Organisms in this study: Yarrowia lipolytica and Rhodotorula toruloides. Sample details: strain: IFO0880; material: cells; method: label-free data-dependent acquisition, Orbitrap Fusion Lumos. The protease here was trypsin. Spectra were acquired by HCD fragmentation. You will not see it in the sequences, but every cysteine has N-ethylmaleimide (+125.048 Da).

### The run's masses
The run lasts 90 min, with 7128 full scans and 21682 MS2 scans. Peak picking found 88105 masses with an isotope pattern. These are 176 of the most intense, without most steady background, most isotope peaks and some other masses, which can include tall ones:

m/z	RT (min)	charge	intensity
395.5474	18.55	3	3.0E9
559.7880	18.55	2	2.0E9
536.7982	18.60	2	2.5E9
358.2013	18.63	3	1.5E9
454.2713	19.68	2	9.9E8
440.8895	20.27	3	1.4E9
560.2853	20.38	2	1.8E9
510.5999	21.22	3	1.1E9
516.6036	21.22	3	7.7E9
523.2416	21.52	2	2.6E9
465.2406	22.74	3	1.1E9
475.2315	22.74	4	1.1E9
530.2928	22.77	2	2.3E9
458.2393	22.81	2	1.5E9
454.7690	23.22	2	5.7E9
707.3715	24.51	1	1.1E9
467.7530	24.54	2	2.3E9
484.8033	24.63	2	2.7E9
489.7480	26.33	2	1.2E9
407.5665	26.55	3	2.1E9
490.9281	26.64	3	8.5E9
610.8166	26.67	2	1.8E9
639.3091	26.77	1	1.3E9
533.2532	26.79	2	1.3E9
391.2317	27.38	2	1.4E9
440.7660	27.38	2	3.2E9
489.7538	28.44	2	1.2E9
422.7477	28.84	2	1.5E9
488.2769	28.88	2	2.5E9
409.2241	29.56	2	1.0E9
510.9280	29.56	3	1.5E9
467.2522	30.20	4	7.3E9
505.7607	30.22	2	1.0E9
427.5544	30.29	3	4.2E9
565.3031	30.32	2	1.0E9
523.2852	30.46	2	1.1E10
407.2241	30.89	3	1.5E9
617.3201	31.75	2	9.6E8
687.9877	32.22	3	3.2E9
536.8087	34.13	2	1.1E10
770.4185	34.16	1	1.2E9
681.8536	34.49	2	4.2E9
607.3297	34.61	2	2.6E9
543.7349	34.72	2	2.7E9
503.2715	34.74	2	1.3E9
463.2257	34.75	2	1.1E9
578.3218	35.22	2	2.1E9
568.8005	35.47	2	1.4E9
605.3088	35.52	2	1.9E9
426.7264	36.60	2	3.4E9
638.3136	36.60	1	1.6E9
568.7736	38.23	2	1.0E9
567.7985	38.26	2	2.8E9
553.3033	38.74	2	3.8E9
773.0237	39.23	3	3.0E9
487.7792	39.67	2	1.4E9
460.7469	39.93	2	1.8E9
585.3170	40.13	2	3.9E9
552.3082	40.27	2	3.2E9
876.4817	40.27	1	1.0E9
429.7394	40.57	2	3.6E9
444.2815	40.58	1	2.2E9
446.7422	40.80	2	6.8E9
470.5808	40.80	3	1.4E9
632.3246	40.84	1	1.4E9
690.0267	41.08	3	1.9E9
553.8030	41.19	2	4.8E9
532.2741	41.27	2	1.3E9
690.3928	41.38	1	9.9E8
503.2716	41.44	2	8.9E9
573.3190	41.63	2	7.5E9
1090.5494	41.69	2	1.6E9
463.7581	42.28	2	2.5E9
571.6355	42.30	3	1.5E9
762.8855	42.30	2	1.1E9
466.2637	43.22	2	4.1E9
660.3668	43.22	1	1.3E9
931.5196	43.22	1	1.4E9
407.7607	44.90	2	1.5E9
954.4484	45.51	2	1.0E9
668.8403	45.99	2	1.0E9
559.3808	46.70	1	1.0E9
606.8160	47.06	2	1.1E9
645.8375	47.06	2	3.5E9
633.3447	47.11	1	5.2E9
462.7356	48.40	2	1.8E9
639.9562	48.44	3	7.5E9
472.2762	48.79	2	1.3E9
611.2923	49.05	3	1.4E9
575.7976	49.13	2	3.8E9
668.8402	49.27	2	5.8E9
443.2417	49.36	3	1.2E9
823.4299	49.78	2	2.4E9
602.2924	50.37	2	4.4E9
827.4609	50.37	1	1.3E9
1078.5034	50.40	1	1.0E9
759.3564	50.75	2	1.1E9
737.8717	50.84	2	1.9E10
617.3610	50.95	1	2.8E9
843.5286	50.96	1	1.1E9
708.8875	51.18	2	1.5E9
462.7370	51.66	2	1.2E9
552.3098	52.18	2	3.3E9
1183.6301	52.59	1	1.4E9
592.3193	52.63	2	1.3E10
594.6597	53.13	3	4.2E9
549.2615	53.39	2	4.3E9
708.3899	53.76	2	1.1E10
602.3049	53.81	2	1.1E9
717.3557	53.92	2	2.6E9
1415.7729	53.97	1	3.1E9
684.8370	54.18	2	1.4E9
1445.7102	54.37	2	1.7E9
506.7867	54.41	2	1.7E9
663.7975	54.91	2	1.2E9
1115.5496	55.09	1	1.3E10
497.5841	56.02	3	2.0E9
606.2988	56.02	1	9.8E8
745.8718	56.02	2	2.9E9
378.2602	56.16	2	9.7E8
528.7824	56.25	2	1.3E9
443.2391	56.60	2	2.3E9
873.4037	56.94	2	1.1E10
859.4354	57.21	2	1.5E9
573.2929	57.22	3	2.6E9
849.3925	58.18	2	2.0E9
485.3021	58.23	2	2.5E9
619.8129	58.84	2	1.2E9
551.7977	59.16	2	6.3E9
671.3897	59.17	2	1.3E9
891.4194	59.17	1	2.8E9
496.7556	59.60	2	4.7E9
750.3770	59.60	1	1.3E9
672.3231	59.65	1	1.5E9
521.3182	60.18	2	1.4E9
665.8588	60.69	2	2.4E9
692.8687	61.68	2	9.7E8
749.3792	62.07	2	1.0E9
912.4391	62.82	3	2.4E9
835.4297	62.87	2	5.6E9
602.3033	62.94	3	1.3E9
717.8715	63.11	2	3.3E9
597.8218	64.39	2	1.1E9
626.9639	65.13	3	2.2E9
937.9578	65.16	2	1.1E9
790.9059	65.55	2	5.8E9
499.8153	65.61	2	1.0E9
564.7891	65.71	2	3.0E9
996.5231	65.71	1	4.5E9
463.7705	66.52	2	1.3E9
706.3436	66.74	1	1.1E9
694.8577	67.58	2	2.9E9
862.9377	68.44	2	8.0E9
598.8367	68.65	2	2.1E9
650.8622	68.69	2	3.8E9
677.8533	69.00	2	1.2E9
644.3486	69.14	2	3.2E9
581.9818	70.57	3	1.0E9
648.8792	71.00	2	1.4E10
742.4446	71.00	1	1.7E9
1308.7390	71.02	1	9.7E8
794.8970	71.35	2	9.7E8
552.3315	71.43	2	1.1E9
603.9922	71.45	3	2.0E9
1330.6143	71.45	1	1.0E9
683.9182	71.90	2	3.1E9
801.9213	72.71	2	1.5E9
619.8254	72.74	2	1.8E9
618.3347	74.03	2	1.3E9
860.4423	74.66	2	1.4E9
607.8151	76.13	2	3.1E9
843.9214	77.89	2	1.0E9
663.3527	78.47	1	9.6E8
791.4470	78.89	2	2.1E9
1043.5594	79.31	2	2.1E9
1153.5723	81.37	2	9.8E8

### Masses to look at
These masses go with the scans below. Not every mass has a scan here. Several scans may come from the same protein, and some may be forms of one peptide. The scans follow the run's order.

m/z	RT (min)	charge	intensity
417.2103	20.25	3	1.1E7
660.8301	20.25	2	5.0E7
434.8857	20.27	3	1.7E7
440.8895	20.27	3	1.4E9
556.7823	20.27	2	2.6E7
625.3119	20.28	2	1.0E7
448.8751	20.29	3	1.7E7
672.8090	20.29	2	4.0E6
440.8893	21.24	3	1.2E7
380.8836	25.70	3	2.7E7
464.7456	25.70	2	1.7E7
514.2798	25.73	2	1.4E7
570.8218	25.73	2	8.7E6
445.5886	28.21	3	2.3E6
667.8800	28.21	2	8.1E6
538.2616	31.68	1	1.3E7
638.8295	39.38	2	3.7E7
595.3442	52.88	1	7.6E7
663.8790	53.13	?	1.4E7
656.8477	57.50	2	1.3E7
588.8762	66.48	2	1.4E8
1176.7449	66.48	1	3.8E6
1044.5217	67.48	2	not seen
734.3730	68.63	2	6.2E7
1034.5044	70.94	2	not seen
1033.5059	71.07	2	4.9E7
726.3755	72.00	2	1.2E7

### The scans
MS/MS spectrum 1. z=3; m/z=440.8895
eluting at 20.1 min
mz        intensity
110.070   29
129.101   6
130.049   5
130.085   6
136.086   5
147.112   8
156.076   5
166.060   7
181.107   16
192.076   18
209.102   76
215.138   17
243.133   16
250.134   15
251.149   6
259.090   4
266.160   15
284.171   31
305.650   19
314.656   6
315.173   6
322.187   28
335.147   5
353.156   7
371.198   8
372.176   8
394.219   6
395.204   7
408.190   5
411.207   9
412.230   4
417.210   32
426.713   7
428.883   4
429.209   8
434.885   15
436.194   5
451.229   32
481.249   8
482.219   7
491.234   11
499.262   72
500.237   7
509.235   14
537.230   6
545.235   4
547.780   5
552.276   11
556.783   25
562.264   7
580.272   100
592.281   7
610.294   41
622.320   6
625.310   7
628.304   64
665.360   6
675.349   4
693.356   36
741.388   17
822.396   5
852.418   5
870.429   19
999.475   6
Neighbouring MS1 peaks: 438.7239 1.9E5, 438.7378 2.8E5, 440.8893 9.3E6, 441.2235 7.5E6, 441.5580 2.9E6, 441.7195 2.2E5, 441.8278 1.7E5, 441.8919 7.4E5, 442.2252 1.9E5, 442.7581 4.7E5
Best hit: AHLEELESQHK
Certainty: almost certain
Labelled peaks: 110.070 = Imm-H, 129.101 = y1-H2O, 130.085 = y1-NH3, 147.112 = y1, 181.107 = a2, 209.102 = b2, 215.138 = int(LE-CO), 243.133 = int(LE), 250.134 = y4++, 251.149 = int(HL), 259.090 = int(EE), 266.160 = y2-H2O, 284.171 = y2, 305.650 = y5-H2O++, 314.656 = y5++, 322.187 = b3, 335.147 = int(SQH-H2O), 353.156 = int(SQH), 371.198 = y6++, 372.176 = int(LEE), 394.219 = y3-H2O, 395.204 = y3-NH3, 412.230 = y3, 417.210 = y10+++, 426.713 = y7-H2O++, 434.885 = parent-H2O+++, 451.229 = b4, 481.249 = y4-H2O, 491.234 = y8-H2O++, 499.262 = y4, 500.237 = y8++, 509.235 = int(HLEE), 547.780 = y9-H2O++, 552.276 = a5, 556.783 = y9++, 562.264 = b5-H2O, 580.272 = b5, 610.294 = y5-H2O, 625.310 = y10++, 628.304 = y5, 665.360 = a6, 675.349 = b6-H2O, 693.356 = b6, 741.388 = y6, 822.396 = b7, 852.418 = y7-H2O, 870.429 = y7, 999.475 = y8

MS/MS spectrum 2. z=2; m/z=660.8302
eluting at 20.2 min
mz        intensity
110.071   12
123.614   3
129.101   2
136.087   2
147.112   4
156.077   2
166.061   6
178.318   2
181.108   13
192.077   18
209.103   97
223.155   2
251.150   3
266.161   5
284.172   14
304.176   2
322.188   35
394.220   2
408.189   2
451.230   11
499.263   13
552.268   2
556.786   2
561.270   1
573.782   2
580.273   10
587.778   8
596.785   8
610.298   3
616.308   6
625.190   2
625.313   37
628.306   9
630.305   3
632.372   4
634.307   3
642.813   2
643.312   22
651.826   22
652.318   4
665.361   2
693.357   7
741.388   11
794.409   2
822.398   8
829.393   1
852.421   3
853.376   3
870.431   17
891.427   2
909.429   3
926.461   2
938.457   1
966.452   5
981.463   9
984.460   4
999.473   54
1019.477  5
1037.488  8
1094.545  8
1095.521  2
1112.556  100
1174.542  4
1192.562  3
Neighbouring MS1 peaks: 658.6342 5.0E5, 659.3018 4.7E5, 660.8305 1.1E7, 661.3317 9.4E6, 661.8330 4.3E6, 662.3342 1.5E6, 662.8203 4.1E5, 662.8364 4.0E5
Same neutral mass as scan 1, in a different charge state and at about the same time. The peaks in common include scan 1's y2, y4, y5, y6, y7, y8, y9++ and y10++.
Best hit: AHLEELESQHK
Certainty: almost certain
Labelled peaks: 110.071 = Imm-H, 129.101 = y1-H2O, 147.112 = y1, 181.108 = a2, 209.103 = b2, 223.155 = int(HL-CO), 251.150 = int(HL), 266.161 = y2-H2O, 284.172 = y2, 304.176 = b3-H2O, 322.188 = b3, 394.220 = y3-H2O, 451.230 = b4, 499.263 = y4, 556.786 = y9++, 580.273 = b5, 587.778 = b10++, 610.298 = y5-H2O, 616.308 = y10-H2O++, 625.313 = y10++, 628.306 = y5, 651.826 = parent-H2O++, 652.318 = parent-NH3++, 665.361 = a6, 693.357 = b6, 741.388 = y6, 794.409 = a7, 822.398 = b7, 852.421 = y7-H2O, 870.431 = y7, 891.427 = b8-H2O, 909.429 = b8, 981.463 = y8-H2O, 999.473 = y8, 1019.477 = b9-H2O, 1037.488 = b9, 1094.545 = y9-H2O, 1112.556 = y9, 1174.542 = b10

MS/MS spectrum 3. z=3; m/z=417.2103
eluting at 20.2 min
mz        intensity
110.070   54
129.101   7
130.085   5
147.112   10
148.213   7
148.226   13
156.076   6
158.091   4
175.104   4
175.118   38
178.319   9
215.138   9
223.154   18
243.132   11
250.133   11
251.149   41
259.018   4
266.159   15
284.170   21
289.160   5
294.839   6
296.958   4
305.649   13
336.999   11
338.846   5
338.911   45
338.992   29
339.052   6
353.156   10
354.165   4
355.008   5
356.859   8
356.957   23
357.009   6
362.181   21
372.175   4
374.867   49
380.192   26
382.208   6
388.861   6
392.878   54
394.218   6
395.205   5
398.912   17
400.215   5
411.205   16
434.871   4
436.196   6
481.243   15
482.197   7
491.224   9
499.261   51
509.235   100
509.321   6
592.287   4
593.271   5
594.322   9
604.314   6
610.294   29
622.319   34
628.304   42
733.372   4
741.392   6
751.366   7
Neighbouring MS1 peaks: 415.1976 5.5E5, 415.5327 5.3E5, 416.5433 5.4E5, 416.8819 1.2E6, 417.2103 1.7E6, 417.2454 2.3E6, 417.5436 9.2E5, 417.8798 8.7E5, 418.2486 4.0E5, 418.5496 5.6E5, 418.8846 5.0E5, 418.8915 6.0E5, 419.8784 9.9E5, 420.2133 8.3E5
Against scan 2, this peptide measures about 71.04 Da lighter. The two peak together, so the shorter may have broken off the longer in the ion source. The peaks in common include scan 2's y1, y2, y4, y5 and y6. Moved by the same mass: that scan's b3 to 251.149 (b2 here), b4 to 380.192 (b3 here), b5 to 509.235 (b4 here), b6 to 622.319 (b5 here), b7 to 751.366 (b6 here).
Best hit: HLEELESQHK
Certainty: almost certain
Labelled peaks: 110.070 = Imm-H, 129.101 = y1-H2O, 130.085 = y1-NH3, 147.112 = y1, 215.138 = int(LE-CO), 223.154 = a2, 243.132 = int(LE), 250.133 = y4++, 251.149 = b2, 266.159 = y2-H2O, 284.170 = y2, 305.649 = y5-H2O++, 353.156 = int(SQH), 354.165 = int(LEE-H2O), 362.181 = b3-H2O, 372.175 = int(LEE), 380.192 = b3, 394.218 = y3-H2O, 395.205 = y3-NH3, 411.205 = parent-H2O+++, 481.243 = y4-H2O, 482.197 = int(ESQH), 491.224 = b4-H2O, 499.261 = y4, 509.235 = b4, 594.322 = a5, 604.314 = b5-H2O, 610.294 = y5-H2O, 622.319 = b5, 628.304 = y5, 741.392 = y6, 751.366 = b6

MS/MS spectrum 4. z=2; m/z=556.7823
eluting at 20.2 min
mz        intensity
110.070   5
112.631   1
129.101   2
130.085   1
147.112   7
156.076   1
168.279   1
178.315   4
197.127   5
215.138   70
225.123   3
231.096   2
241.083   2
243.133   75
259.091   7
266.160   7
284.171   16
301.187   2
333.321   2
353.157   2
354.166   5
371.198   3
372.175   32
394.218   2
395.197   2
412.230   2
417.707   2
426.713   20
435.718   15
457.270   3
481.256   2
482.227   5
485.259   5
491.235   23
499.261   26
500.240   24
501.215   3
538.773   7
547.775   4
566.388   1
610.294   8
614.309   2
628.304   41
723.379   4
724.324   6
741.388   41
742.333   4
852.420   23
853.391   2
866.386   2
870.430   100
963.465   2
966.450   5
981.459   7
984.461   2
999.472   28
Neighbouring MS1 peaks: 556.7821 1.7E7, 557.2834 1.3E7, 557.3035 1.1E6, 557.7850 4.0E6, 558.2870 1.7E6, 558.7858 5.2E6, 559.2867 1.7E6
Against scan 3, the neutral mass is about 137.06 Da lighter. The two peak together, so the shorter may have broken off the longer in the ion source. Recurring here: scan 3's y1, y2, y4, y5 and y6. Moved by the same mass: scan 3's b3 to 243.133 (b2 here), b4 to 372.175 (b3 here), b5 to 485.259 (b4 here).
Best hit: LEELESQHK
Certainty: almost certain
Labelled peaks: 110.070 = Imm-H, 129.101 = y1-H2O, 130.085 = y1-NH3, 147.112 = y1, 215.138 = a2, 225.123 = b2-H2O, 231.096 = int(EE-CO), 241.083 = int(EE-H2O), 243.133 = b2, 259.091 = int(EE), 266.160 = y2-H2O, 284.171 = y2, 353.157 = int(SQH), 354.166 = b3-H2O, 371.198 = y6++, 372.175 = b3, 394.218 = y3-H2O, 412.230 = y3, 426.713 = y7-H2O++, 435.718 = y7++, 485.259 = b4, 491.235 = y8-H2O++, 499.261 = y4, 500.240 = y8++, 501.215 = int(EELE), 547.775 = parent-H2O++, 610.294 = y5-H2O, 628.304 = y5, 723.379 = y6-H2O, 741.388 = y6, 852.420 = y7-H2O, 870.430 = y7, 966.450 = b8, 981.459 = y8-H2O, 999.472 = y8

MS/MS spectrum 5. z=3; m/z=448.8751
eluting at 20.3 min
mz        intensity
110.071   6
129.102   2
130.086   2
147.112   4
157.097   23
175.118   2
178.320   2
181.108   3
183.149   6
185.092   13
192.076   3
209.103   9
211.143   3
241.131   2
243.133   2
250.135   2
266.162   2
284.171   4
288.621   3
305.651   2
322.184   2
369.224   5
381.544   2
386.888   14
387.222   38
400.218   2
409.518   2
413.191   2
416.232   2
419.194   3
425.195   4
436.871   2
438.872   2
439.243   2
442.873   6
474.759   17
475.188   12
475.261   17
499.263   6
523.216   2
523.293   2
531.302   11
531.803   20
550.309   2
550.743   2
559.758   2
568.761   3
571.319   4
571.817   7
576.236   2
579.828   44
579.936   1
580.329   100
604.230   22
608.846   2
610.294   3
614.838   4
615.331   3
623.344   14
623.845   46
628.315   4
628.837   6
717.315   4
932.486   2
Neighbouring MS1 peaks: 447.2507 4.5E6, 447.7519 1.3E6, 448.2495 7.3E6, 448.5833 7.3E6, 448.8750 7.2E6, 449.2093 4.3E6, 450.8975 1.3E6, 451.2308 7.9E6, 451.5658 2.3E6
Compared with scan 1, this peptide measures about 23.96 Da heavier. Recurring here: scan 1's b2, b3, y1, y2, y4 and y4++. Moved by the same mass, divided by the ion's charge: that scan's b4 to 475.188, b5 to 604.230, b6 to 717.315, y9++ to 568.761, y10+++ to 425.195.
Best hit: AHLEELESQHK plus an aluminium ion in place of three protons (+23.958 Da), site not determined
Certainty: highly likely
Labelled peaks: 110.071 = Imm-H, 129.102 = y1-H2O, 130.086 = y1-NH3, 147.112 = y1, 181.108 = a2, 209.103 = b2, 241.131 = y4-H2O++, 250.135 = y4++, 266.162 = y2-H2O, 284.171 = y2, 305.651 = y5-H2O++, 322.184 = b3, 425.195 = y10+++, 442.873 = parent-H2O+++, 475.188 = b4, 499.263 = y4, 559.758 = y9-H2O++, 568.761 = y9++, 576.236 = a5, 604.230 = b5, 610.294 = y5-H2O, 717.315 = b6

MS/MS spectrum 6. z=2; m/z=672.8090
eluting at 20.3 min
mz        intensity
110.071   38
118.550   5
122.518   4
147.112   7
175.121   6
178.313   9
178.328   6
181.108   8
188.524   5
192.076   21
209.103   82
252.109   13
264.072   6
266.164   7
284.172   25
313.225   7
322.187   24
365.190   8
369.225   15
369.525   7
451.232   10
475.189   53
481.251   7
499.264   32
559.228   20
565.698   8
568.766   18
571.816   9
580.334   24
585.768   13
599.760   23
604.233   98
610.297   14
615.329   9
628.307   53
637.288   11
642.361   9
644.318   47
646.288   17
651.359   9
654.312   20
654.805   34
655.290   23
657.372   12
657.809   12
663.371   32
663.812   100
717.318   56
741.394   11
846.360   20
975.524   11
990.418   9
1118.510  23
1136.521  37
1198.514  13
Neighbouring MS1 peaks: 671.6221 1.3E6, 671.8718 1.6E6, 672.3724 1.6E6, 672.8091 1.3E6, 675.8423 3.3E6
Same neutral mass as scan 5, in a different charge state and at about the same time. Recurring here: scan 5's b3, b4, b5, b6, y1, y2, y4 and y9++.
Best hit: AHLEELESQHK plus an aluminium ion in place of three protons (+23.958 Da), site not determined
Certainty: highly likely
Labelled peaks: 110.071 = Imm-H, 147.112 = y1, 181.108 = a2, 209.103 = b2, 266.164 = y2-H2O, 284.172 = y2, 322.187 = b3, 475.189 = b4, 481.251 = y4-H2O, 499.264 = y4, 568.766 = y9++, 599.760 = b10++, 604.233 = b5, 610.297 = y5-H2O, 628.307 = y5, 637.288 = y10++, 663.812 = parent-H2O++, 717.318 = b6, 741.394 = y6, 846.360 = b7, 1118.510 = y9-H2O, 1136.521 = y9, 1198.514 = b10

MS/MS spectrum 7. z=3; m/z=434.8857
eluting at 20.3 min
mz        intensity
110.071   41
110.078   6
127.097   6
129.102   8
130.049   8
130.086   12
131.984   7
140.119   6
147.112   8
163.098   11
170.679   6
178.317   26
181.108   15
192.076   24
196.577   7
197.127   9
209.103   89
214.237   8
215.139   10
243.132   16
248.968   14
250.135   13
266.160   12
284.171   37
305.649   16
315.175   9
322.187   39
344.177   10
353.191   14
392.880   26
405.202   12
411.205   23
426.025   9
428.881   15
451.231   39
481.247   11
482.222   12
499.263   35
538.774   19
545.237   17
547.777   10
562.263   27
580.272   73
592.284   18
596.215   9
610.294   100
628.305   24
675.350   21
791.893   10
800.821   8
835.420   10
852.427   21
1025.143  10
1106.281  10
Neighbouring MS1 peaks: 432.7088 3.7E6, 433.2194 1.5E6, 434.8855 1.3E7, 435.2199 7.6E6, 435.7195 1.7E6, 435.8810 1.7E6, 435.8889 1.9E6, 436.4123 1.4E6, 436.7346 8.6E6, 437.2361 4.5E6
Against scan 2, this peptide measures about 18.01 Da lighter. Recurring here: that scan's b2, b3, b4, b5, y1, y2 and y4. Moved by the same mass, divided by the ion's charge: scan 2's y5 to 610.294, y7 to 852.427, y9++ to 547.777.
Best hit: AHLEELE(-18.01)SQHK
Certainty: more likely than not
Lower-ranked matches: AHLEE(-18.01)LESQHK - less likely
Same sequence; the site is what is uncertain.
Labelled peaks, taking the likeliest candidate: 110.071 = Imm-H, 129.102 = y1-H2O, 130.086 = y1-NH3, 147.112 = y1, 181.108 = a2, 209.103 = b2, 215.139 = int(LE-CO), 243.132 = int(LE), 250.135 = y4++, 266.160 = y2-H2O, 284.171 = y2, 305.649 = y5++, 322.187 = b3, 353.191 = y6-H2O++, 411.205 = y10+++, 428.881 = parent-H2O+++, 451.231 = b4, 481.247 = y4-H2O, 499.263 = y4, 538.774 = y9-H2O++, 547.777 = y9++, 562.263 = b5-H2O, 580.272 = b5, 592.284 = y5-H2O, 610.294 = y5, 675.350 = b6-H2O, 852.427 = y7

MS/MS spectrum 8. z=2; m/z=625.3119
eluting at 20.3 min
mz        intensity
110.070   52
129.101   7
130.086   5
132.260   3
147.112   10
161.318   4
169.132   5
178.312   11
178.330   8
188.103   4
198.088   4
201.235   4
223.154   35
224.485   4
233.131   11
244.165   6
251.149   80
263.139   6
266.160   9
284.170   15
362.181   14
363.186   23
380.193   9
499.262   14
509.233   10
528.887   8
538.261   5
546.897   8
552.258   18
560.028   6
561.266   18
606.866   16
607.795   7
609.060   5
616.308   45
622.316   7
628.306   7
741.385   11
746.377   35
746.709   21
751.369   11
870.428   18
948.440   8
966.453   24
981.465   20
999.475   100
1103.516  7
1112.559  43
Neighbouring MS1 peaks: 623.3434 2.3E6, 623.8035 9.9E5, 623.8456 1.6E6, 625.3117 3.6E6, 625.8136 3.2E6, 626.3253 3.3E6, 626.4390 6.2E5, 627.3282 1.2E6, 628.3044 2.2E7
The same neutral mass as scan 3, at another charge and at about the same time. The peaks in common include scan 3's b4, b5, b6, y1, y2, y4, y5 and y6.
Best hit: HLEELESQHK
Certainty: almost certain
Labelled peaks: 110.070 = Imm-H, 129.101 = y1-H2O, 130.086 = y1-NH3, 147.112 = y1, 223.154 = a2, 251.149 = b2, 266.160 = y2-H2O, 284.170 = y2, 362.181 = b3-H2O, 380.193 = b3, 499.262 = y4, 509.233 = b4, 552.258 = b9++, 616.308 = parent-H2O++, 622.316 = b5, 628.306 = y5, 741.385 = y6, 751.369 = b6, 870.428 = y7, 948.440 = b8-H2O, 966.453 = b8, 981.465 = y8-H2O, 999.475 = y8, 1103.516 = b9, 1112.559 = y9

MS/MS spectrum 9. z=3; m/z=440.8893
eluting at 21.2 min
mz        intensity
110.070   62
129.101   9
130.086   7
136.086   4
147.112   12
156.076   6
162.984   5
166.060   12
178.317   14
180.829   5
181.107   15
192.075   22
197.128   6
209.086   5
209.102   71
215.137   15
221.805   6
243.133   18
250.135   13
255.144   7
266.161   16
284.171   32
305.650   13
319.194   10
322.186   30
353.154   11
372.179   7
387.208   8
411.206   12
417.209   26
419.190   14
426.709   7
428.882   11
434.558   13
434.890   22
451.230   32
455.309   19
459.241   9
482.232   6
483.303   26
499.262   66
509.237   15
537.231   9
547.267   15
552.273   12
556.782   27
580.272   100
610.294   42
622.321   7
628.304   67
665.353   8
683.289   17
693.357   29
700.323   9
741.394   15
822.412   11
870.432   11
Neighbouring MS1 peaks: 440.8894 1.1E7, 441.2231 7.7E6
The same neutral mass as scan 2, at another charge. The peaks in common include scan 2's b6, y1, y2, y4, y5, y6, y7 and y9++.
Best hit: AHLEELESQHK
Certainty: almost certain
Labelled peaks: 110.070 = Imm-H, 129.101 = y1-H2O, 130.086 = y1-NH3, 147.112 = y1, 181.107 = a2, 209.102 = b2, 215.137 = int(LE-CO), 243.133 = int(LE), 250.135 = y4++, 266.161 = y2-H2O, 284.171 = y2, 305.650 = y5-H2O++, 322.186 = b3, 353.154 = int(SQH), 372.179 = int(LEE), 417.209 = y10+++, 426.709 = y7-H2O++, 434.890 = parent-H2O+++, 451.230 = b4, 482.232 = y4-NH3, 499.262 = y4, 509.237 = int(HLEE), 552.273 = a5, 556.782 = y9++, 580.272 = b5, 610.294 = y5-H2O, 628.304 = y5, 693.357 = b6, 741.394 = y6, 870.432 = y7

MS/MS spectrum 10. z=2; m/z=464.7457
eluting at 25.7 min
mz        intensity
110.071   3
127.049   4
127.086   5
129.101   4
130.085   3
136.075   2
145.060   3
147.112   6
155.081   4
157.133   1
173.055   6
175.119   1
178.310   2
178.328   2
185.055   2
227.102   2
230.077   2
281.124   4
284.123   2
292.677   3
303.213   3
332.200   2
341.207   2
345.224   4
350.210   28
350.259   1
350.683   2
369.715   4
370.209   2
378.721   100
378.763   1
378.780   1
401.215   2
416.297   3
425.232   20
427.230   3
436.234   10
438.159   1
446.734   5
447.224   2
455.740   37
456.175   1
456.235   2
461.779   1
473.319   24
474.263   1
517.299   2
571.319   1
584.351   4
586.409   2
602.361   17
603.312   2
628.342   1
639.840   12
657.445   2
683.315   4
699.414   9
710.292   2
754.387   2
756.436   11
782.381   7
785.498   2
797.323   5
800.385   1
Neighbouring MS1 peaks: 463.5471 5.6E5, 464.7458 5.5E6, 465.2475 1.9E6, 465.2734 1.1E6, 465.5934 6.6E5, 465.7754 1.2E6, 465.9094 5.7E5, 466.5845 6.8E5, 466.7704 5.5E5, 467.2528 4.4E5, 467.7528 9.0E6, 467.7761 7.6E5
Best hit: GDGPEGLRK
Certainty: almost certain
Labelled peaks: 127.086 = int(GP-CO), 129.101 = y1-H2O, 130.085 = y1-NH3, 145.060 = a2, 147.112 = y1, 155.081 = int(GP), 173.055 = b2, 227.102 = int(PE), 230.077 = b3, 284.123 = int(GPE), 292.677 = y5-H2O++, 303.213 = y2, 341.207 = y6-H2O++, 350.210 = y6++, 369.715 = y7-H2O++, 370.209 = y7-NH3++, 378.721 = y7++, 416.297 = y3, 427.230 = y8-H2O++, 436.234 = y8++, 438.159 = b5-H2O, 455.740 = parent-H2O++, 456.175 = b5, 456.235 = parent-NH3++, 473.319 = y4, 584.351 = y5-H2O, 602.361 = y5, 699.414 = y6, 754.387 = a8, 756.436 = y7, 782.381 = b8

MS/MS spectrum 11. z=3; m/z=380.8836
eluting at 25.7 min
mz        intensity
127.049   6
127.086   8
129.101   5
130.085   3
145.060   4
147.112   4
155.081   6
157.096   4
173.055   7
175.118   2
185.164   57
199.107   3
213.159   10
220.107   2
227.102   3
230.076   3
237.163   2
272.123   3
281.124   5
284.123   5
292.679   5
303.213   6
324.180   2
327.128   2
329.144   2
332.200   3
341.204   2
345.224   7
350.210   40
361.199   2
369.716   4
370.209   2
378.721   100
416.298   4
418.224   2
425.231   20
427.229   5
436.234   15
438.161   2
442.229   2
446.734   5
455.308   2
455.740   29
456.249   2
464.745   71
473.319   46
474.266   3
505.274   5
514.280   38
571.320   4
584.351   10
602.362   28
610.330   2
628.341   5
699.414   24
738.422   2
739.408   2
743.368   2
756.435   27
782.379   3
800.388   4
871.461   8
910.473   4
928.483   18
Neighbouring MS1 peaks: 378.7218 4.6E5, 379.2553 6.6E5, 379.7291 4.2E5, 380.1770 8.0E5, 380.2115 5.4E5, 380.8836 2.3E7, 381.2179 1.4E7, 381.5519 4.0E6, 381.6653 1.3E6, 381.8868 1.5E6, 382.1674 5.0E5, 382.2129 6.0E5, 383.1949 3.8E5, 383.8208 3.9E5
Against scan 10, this peptide measures about 212.15 Da heavier. The two peak together, so the shorter may have broken off the longer in the ion source. The peaks in common include that scan's y3, y4, y5, y6, y6++, y7, y7++ and y8++. Shifted by that mass: that scan's b3 to 442.229 (b5 here).
Best hit: IVGDGPEGLRK
Certainty: almost certain
Labelled peaks: 127.086 = int(GP-CO), 129.101 = y1-H2O, 130.085 = y1-NH3, 145.060 = int(GD-CO), 147.112 = y1, 155.081 = int(GP), 157.096 = int(VG), 173.055 = int(GD), 185.164 = a2, 199.107 = int(PE-CO), 213.159 = b2, 227.102 = int(PE), 230.076 = int(GDG), 237.163 = y4++, 272.123 = int(VGD), 284.123 = int(GPE), 292.679 = y5-H2O++, 303.213 = y2, 327.128 = int(GDGP), 329.144 = int(VGDG), 341.204 = y6-H2O++, 350.210 = y6++, 369.716 = y7-H2O++, 370.209 = y7-NH3++, 378.721 = y7++, 416.298 = y3, 427.229 = y8-H2O++, 436.234 = y8++, 442.229 = b5, 455.308 = y4-H2O, 455.740 = y9-H2O++, 464.745 = y9++, 473.319 = y4, 505.274 = y10-H2O++, 514.280 = y10++, 584.351 = y5-H2O, 602.362 = y5, 699.414 = y6, 738.422 = y7-H2O, 739.408 = y7-NH3, 756.435 = y7, 871.461 = y8, 910.473 = y9-H2O, 928.483 = y9

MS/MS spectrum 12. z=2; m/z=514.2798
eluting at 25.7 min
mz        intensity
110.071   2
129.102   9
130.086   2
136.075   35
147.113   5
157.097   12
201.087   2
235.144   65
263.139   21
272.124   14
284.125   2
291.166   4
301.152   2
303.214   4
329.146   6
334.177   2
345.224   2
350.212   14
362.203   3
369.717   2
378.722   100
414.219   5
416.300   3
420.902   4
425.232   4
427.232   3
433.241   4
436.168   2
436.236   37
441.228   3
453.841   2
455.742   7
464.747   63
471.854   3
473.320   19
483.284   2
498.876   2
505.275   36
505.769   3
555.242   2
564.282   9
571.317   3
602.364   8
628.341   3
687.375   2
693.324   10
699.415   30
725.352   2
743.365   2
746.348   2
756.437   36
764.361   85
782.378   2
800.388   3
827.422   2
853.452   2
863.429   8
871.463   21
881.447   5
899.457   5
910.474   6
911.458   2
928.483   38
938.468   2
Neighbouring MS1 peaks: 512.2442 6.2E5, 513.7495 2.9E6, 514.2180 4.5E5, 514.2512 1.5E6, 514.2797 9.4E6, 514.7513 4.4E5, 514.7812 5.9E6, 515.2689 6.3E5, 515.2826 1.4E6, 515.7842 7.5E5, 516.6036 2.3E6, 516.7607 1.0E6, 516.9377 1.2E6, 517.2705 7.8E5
Relative to scan 10, this peptide measures about 99.07 Da heavier. Shared peaks include scan 10's y3, y4, y5, y6, y6++, y7, y7++ and y8++. Shifted by that mass: scan 10's b2 to 272.124 (b3 here), b3 to 329.146 (b4 here), b5 to 555.242 (b6 here), b8 to 881.447 (b9 here).
Best hit: VGDGPEGLRK
Certainty: almost certain
Labelled peaks: 129.102 = a2, 130.086 = y1-NH3, 147.113 = y1, 157.097 = b2, 272.124 = b3, 284.125 = int(GPE), 301.152 = a4, 303.214 = y2, 329.146 = b4, 350.212 = y6++, 369.717 = y7-H2O++, 378.722 = y7++, 416.300 = y3, 427.232 = y8-H2O++, 436.236 = y8++, 441.228 = b9++, 455.742 = y9-H2O++, 464.747 = y9++, 473.320 = y4, 505.275 = parent-H2O++, 505.769 = parent-NH3++, 555.242 = b6, 602.364 = y5, 699.415 = y6, 725.352 = b8, 756.437 = y7, 853.452 = y8-H2O, 871.463 = y8, 881.447 = b9, 910.474 = y9-H2O, 911.458 = y9-NH3, 928.483 = y9

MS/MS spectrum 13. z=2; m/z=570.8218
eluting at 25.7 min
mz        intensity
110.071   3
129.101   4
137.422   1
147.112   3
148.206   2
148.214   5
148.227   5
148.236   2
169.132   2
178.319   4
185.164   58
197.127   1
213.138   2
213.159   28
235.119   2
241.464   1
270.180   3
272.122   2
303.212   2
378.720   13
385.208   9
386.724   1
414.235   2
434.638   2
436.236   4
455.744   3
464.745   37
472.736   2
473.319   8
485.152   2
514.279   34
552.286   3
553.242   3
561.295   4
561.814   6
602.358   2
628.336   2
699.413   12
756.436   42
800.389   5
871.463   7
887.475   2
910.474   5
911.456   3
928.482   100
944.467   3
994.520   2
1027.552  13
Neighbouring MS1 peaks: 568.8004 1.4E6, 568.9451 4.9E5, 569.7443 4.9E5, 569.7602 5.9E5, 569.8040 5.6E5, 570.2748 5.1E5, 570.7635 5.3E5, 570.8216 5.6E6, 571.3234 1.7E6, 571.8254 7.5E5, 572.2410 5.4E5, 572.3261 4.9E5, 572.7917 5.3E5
The same neutral mass as scan 11, at another charge and at about the same time. The peaks in common include that scan's y6, y7, y7++, y8, y8++, y9, y9++ and y10++.
Best hit: IVGDGPEGLRK
Certainty: almost certain
Labelled peaks: 129.101 = y1-H2O, 147.112 = y1, 185.164 = a2, 213.159 = b2, 270.180 = b3, 272.122 = int(VGD), 303.212 = y2, 378.720 = y7++, 385.208 = b4, 436.236 = y8++, 455.744 = y9-H2O++, 464.745 = y9++, 473.319 = y4, 514.279 = y10++, 561.814 = parent-H2O++, 602.358 = y5, 699.413 = y6, 756.436 = y7, 871.463 = y8, 910.474 = y9-H2O, 911.456 = y9-NH3, 928.482 = y9, 994.520 = b10, 1027.552 = y10

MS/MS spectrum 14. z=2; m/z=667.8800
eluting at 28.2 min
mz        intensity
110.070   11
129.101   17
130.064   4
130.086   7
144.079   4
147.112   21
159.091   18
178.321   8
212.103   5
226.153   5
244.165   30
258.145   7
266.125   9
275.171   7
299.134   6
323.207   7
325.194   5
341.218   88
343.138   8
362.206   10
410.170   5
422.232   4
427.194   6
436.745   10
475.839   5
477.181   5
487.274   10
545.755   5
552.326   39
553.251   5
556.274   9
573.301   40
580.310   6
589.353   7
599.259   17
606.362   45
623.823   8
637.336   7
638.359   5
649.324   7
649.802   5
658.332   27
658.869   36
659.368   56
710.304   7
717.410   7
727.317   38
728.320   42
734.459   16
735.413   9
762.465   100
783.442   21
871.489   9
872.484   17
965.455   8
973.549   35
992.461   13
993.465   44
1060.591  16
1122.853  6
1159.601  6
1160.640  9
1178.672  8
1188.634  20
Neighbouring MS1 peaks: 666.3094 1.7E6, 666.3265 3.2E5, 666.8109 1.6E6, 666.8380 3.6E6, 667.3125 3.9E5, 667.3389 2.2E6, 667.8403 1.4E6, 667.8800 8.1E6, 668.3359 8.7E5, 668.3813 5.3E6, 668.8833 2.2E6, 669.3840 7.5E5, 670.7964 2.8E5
Best hit: RPQAVPLPNSQK
Certainty: almost certain
Labelled peaks: 129.101 = y1-H2O, 130.086 = y1-NH3, 147.112 = y1, 212.103 = int(PN), 258.145 = y2-NH3, 275.171 = y2, 299.134 = int(PNS), 325.194 = b6++, 362.206 = y3, 427.194 = int(PNSQ), 487.274 = b9++, 552.326 = b5, 556.274 = y5-NH3, 573.301 = y5, 637.336 = int(PLPNSQ), 658.869 = parent-H2O++, 659.368 = parent-NH3++, 762.465 = b7, 783.442 = y7, 973.549 = b9, 1060.591 = b10, 1160.640 = y11-H2O, 1178.672 = y11, 1188.634 = b11
Another precursor seems to contribute: SSWTHQPPAPPK/2 at m/z 666.84, with 244.165 = y2, 341.218 = y3, 599.259 = b5, 606.362 = y6, 727.317 = b6, 992.461 = b9

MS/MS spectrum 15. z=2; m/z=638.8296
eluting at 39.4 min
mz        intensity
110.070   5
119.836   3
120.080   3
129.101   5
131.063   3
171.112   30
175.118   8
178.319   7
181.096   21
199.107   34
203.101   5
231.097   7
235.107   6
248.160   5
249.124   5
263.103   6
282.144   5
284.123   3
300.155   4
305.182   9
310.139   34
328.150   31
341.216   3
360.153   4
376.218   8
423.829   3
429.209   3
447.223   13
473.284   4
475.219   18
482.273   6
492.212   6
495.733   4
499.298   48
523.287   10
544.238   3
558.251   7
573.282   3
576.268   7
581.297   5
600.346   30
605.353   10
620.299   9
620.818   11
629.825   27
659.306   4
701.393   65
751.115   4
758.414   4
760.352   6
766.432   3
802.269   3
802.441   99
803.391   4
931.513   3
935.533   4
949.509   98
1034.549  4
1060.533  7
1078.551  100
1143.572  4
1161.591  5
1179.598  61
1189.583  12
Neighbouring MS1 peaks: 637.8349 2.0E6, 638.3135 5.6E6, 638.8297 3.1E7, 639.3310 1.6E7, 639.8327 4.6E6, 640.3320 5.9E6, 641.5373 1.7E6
Best hit: PTEFTTTPAGVR
Certainty: almost certain
Labelled peaks: 120.080 = Imm-F, 171.112 = a2, 175.118 = y1, 181.096 = b2-H2O, 199.107 = b2, 203.101 = int(TT), 231.097 = int(TE), 249.124 = int(FT), 300.155 = a3, 310.139 = b3-H2O, 328.150 = b3, 447.223 = a4, 475.219 = b4, 482.273 = y5-NH3, 499.298 = y5, 558.251 = b5-H2O, 576.268 = b5, 581.297 = y11-H2O++, 600.346 = y6, 629.825 = parent-H2O++, 659.306 = b6-H2O, 701.393 = y7, 760.352 = b7-H2O, 802.441 = y8, 949.509 = y9, 1060.533 = y10-H2O, 1078.551 = y10, 1161.591 = y11-H2O, 1179.598 = y11

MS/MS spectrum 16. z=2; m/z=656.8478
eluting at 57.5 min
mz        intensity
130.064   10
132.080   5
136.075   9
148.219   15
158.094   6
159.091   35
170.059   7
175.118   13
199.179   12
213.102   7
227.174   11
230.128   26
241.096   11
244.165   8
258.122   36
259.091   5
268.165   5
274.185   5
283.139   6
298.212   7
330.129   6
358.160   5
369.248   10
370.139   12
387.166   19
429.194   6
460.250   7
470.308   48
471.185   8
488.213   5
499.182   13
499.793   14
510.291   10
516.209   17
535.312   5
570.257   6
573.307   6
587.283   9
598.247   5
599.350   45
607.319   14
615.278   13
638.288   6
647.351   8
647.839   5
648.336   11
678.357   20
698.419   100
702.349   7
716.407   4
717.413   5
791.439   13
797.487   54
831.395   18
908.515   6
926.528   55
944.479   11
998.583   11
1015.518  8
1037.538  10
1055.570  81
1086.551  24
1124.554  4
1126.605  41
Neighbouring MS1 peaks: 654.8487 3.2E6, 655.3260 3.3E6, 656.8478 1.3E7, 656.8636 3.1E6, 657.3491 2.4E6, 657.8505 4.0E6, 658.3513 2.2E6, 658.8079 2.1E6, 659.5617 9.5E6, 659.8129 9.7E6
Best hit: WAEEVVEPVVR
Certainty: almost certain
Labelled peaks: 158.094 = y1-NH3, 159.091 = Imm-W, 175.118 = y1, 230.128 = a2, 258.122 = b2, 259.091 = int(EE), 274.185 = y2, 330.129 = int(AEE), 358.160 = int(EEV), 387.166 = b3, 470.308 = y4, 488.213 = a4, 516.209 = b4, 587.283 = a5, 599.350 = y5, 615.278 = b5, 647.839 = parent-H2O++, 648.336 = parent-NH3++, 698.419 = y6, 797.487 = y7, 908.515 = y8-H2O, 926.528 = y8, 1055.570 = y9, 1126.605 = y10
Another precursor seems to contribute: ILAAIEEAAAGGAR/2 at m/z 656.86, with 227.174 = b2, 298.212 = b3, 369.248 = b4, 573.307 = y7, 702.349 = y8, 831.395 = y9, 944.479 = y10, 1015.518 = y11, 1086.551 = y12

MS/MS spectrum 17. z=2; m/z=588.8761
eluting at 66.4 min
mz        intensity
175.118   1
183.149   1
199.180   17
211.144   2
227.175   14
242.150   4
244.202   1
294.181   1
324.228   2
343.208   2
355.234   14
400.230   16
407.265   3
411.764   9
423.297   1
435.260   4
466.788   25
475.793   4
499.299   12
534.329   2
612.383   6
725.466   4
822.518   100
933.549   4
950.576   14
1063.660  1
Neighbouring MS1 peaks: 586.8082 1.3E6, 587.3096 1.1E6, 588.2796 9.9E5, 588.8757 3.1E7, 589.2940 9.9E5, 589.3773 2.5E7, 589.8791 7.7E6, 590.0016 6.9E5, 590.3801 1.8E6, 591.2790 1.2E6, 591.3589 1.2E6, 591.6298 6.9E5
Best hit: ILQPLLVGPAR
Certainty: almost certain
Labelled peaks: 175.118 = y1, 183.149 = int(PL-CO), 199.180 = a2, 211.144 = int(PL), 227.175 = b2, 242.150 = int(LQ), 324.228 = int(PLL), 343.208 = y3, 355.234 = b3, 400.230 = y4, 411.764 = y8++, 423.297 = int(PLLV), 435.260 = b4-NH3, 475.793 = y9++, 499.299 = y5, 612.383 = y6, 725.466 = y7, 822.518 = y8, 933.549 = y9-NH3, 950.576 = y9, 1063.660 = y10

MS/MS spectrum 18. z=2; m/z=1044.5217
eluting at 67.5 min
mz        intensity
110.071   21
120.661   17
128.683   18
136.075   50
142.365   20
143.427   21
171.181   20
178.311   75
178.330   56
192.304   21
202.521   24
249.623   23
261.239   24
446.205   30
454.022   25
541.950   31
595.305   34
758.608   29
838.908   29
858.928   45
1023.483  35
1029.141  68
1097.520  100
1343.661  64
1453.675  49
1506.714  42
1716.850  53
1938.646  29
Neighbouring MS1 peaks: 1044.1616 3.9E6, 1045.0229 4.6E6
Best hit: no reliable match

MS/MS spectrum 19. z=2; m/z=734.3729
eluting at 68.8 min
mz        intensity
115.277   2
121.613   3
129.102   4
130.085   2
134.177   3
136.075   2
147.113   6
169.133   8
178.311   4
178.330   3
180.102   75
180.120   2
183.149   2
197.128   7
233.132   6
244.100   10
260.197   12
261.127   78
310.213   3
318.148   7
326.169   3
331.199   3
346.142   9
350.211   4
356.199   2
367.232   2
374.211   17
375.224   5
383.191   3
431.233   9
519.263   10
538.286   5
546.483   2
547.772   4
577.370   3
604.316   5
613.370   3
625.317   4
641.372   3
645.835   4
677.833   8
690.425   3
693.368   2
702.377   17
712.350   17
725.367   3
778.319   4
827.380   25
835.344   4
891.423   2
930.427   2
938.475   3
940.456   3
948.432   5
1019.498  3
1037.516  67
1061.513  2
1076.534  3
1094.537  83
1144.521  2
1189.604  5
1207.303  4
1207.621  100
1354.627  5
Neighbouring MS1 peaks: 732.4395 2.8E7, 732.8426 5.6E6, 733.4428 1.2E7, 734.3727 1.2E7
Best hit: LM(+15.99)LGPIDSSYDLK
Certainty: almost certain
Labelled peaks: 129.102 = y1-H2O, 130.085 = y1-NH3, 136.075 = Imm-Y, 147.113 = y1, 197.128 = b2-CH4SO, 233.132 = a2, 260.197 = y2, 261.127 = b2, 310.213 = b3-CH4SO, 318.148 = int(M(+15.99)LG), 326.169 = int(PID), 356.199 = b3-H2O, 367.232 = b4-CH4SO, 374.211 = b3, 375.224 = y3, 383.191 = int(GPID), 431.233 = b4, 519.263 = y9++, 538.286 = y4, 547.772 = y10++, 577.370 = b6-CH4SO, 604.316 = y11++, 625.317 = y5, 641.372 = b6, 645.835 = y12-CH4SO++, 677.833 = y12++, 702.377 = parent-CH4SO++, 712.350 = y6, 725.367 = parent-H2O++, 827.380 = y7, 940.456 = y8, 1019.498 = y9-H2O, 1037.516 = y9, 1076.534 = y10-H2O, 1094.537 = y10, 1189.604 = y11-H2O, 1207.621 = y11

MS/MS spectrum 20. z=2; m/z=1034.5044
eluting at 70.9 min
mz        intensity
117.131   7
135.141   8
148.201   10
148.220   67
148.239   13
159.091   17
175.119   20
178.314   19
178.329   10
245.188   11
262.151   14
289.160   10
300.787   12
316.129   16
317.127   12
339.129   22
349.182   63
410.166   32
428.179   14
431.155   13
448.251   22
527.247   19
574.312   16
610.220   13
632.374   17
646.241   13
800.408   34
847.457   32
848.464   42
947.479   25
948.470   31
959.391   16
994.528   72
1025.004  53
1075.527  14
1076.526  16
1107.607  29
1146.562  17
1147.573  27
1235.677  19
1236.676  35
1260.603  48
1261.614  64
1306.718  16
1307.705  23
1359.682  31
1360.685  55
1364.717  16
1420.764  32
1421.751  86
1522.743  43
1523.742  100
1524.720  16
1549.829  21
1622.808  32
Best hit: Q(+0.98)GSTAVYVNAQFPEWVNR via the M+1 peak
Certainty: about even
Lower-ranked matches: QGSTAVYVN(+0.98)AQFPEWVNR via the M+1 peak - less likely; QGSTAVYVNAQFPEWVNR via the M+2 peak - less likely
Deamidation and a 13C precursor both add about 1 Da.
Labelled peaks, taking the likeliest candidate: 159.091 = Imm-W, 175.119 = y1, 289.160 = y2, 428.179 = b5-H2O, 527.247 = b6-H2O, 574.312 = y4, 800.408 = y6, 947.479 = y7, 1025.004 = parent-H2O++, 1075.527 = y8, 1076.526 = y8 M+1, 1146.562 = y9, 1147.573 = y9 M+1, 1260.603 = y10, 1261.614 = y10 M+1, 1359.682 = y11, 1360.685 = y11 M+1, 1522.743 = y12, 1523.742 = y12 M+1

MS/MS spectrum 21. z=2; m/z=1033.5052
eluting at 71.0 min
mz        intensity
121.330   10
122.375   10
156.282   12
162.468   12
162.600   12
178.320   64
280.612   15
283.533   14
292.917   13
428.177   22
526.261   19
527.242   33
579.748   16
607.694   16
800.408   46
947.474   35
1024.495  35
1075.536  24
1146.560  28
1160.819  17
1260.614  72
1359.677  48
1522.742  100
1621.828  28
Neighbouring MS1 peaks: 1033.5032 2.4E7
Best hit: QGSTAVYVNAQFPEWVNR
Certainty: highly likely
Labelled peaks: 428.177 = b5-NH3, 526.261 = b6-H2O, 527.242 = b6-NH3, 800.408 = y6, 947.474 = y7, 1024.495 = parent-H2O++, 1075.536 = y8, 1146.560 = y9, 1260.614 = y10, 1359.677 = y11, 1522.742 = y12, 1621.828 = y13

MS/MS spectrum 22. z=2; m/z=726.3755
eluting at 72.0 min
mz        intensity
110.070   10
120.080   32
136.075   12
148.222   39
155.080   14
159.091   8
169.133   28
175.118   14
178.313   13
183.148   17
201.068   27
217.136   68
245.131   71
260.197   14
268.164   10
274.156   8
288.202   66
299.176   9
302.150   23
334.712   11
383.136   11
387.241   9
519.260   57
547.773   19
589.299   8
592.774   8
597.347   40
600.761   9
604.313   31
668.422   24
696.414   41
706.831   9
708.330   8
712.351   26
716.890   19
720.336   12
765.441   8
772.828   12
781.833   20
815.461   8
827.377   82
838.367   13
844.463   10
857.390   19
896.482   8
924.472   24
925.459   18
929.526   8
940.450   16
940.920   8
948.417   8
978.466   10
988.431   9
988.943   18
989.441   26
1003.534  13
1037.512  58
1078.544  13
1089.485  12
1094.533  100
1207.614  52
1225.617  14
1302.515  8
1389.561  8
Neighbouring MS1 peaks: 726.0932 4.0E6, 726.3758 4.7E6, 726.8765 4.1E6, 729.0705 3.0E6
Against scan 19, the neutral mass is about 15.99 Da lighter. Shared peaks include scan 19's y6, y7, y9, y9++, y10, y10++, y11 and y11++. Moved by the same mass: scan 19's b2 to 245.131.
Best hit: LMLGPIDSSYDLK
Certainty: almost certain
Labelled peaks: 136.075 = Imm-Y, 155.080 = int(GP), 217.136 = a2, 245.131 = b2, 260.197 = y2, 268.164 = int(LGP), 302.150 = int(MLG), 519.260 = y9++, 547.773 = y10++, 604.313 = y11++, 712.351 = y6, 827.377 = y7, 1037.512 = y9, 1094.533 = y10, 1207.614 = y11
Another precursor seems to contribute: IRVNNVCPGFIETDQTMHMDADLR/4 at m/z 725.84, with 175.118 = y1, 288.202 = y2, 597.347 = b5, 696.414 = b6, 720.336 = y6, 857.390 = y7, 924.472 = b7, 988.431 = y8, 1078.544 = b9, 1089.485 = y9, 1225.617 = b10

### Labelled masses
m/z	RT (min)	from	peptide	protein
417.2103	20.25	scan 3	HLEELESQHK	a variant or close relative of von Willebrand factor, type A domain containing protein (A0A511KMA4)
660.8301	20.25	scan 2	AHLEELESQHK	a variant or close relative of von Willebrand factor, type A domain containing protein (A0A511KMA4)
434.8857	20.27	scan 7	AHLEELE(-18.01)SQHK (site uncertain)	a variant or close relative of von Willebrand factor, type A domain containing protein (A0A511KMA4)
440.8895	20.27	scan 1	AHLEELESQHK	a variant or close relative of von Willebrand factor, type A domain containing protein (A0A511KMA4)
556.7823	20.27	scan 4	LEELESQHK	a variant or close relative of von Willebrand factor, type A domain containing protein (A0A511KMA4)
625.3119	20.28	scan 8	HLEELESQHK	a variant or close relative of von Willebrand factor, type A domain containing protein (A0A511KMA4)
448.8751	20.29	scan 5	AHLEELESQHK + an aluminium ion in place of three protons (+23.958 Da) (site open)	a variant or close relative of von Willebrand factor, type A domain containing protein (A0A511KMA4)
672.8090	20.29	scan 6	AHLEELESQHK with an aluminium ion in place of three protons (+23.958 Da) (unlocalised)	a variant or close relative of von Willebrand factor, type A domain containing protein (A0A511KMA4)
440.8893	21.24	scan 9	AHLEELESQHK	a variant or close relative of von Willebrand factor, type A domain containing protein (A0A511KMA4)
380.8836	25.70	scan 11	IVGDGPEGLRK	BY PROTMAP: gi|342319344|gb|EGU11293.1| Exosome complex exonuclease rrp4 [Rhodotorula glutinis ATCC 204091] (A0A0K3CB64)
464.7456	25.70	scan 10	GDGPEGLRK	BY PROTMAP: gi|342319344|gb|EGU11293.1| Exosome complex exonuclease rrp4 [Rhodotorula glutinis ATCC 204091] (A0A0K3CB64)
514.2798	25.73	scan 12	VGDGPEGLRK	BY PROTMAP: gi|342319344|gb|EGU11293.1| Exosome complex exonuclease rrp4 [Rhodotorula glutinis ATCC 204091] (A0A0K3CB64)
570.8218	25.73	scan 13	IVGDGPEGLRK	BY PROTMAP: gi|342319344|gb|EGU11293.1| Exosome complex exonuclease rrp4 [Rhodotorula glutinis ATCC 204091] (A0A0K3CB64)
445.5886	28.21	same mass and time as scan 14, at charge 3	RPQAVPLPNSQK	BY PROTMAP: gi|472587278|gb|EMS24777.1| long-chain acyl-CoA synthetase [Rhodosporidium toruloides NP11] gi|647401205|emb|CDR47287.1| RHTO0S14e01618g1_1 [Rhodosporidium toruloides] (A0A0K3CA61)
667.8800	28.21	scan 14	RPQAVPLPNSQK	BY PROTMAP: gi|472587278|gb|EMS24777.1| long-chain acyl-CoA synthetase [Rhodosporidium toruloides NP11] gi|647401205|emb|CDR47287.1| RHTO0S14e01618g1_1 [Rhodosporidium toruloides] (A0A0K3CA61)
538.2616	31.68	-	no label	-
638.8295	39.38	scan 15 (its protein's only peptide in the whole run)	PTEFTTTPAGVR	Catabolic 3-dehydroquinase (A0A0K3CLA3) (rests on one peptide)
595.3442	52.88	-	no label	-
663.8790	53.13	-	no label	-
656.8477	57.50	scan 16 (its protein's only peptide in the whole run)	WAEEVVEPVVR	Para-aminobenzoate synthase, subunit I (A0A0K3CHK8) (rests on one peptide)
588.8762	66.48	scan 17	ILQPLLVGPAR	von Willebrand factor, type A domain containing protein (A0A511KMA4)
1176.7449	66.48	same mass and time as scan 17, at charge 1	ILQPLLVGPAR	von Willebrand factor, type A domain containing protein (A0A511KMA4)
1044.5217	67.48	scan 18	no label	-
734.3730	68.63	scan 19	LM(+15.99)LGPIDSSYDLK	von Willebrand factor, type A domain containing protein (A0A511KMA4)
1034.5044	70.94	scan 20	Q(+0.98)GSTAVYVNAQFPEWVNR via the M+1 peak (uncertain)	BY PROTMAP: gi|472587278|gb|EMS24777.1| long-chain acyl-CoA synthetase [Rhodosporidium toruloides NP11] gi|647401205|emb|CDR47287.1| RHTO0S14e01618g1_1 [Rhodosporidium toruloides] (A0A0K3CA61)
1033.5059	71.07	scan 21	QGSTAVYVNAQFPEWVNR	BY PROTMAP: gi|472587278|gb|EMS24777.1| long-chain acyl-CoA synthetase [Rhodosporidium toruloides NP11] gi|647401205|emb|CDR47287.1| RHTO0S14e01618g1_1 [Rhodosporidium toruloides] (A0A0K3CA61)
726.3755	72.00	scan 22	LMLGPIDSSYDLK	von Willebrand factor, type A domain containing protein (A0A511KMA4)

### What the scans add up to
- Scans 1, 2, 3, 4, 5, 6, 7, 8, 9, 17, 19 and 22: 5 peptides of von Willebrand factor, type A domain containing protein (Rt10032_c15g5517, A0A511KMA4) or of its close relatives.
- Scans 10, 11, 12 and 13: 3 peptides of BY PROTMAP: gi|342319344|gb|EGU11293.1| Exosome complex exonuclease rrp4 [Rhodotorula glutinis ATCC 204091] (FGENESH: predicted gene_1.242, A0A0K3CB64). These scans cover residues 339-349 of its 545 residues.
- Scans 14, 20 and 21: 2 peptides of BY PROTMAP: gi|472587278|gb|EMS24777.1| long-chain acyl-CoA synthetase [Rhodosporidium toruloides NP11] gi|647401205|emb|CDR47287.1| RHTO0S14e01618g1_1 [Rhodosporidium toruloides] (FGENESH: predicted gene_2.567, A0A0K3CA61). These scans cover residues 21-50 of its 699 residues.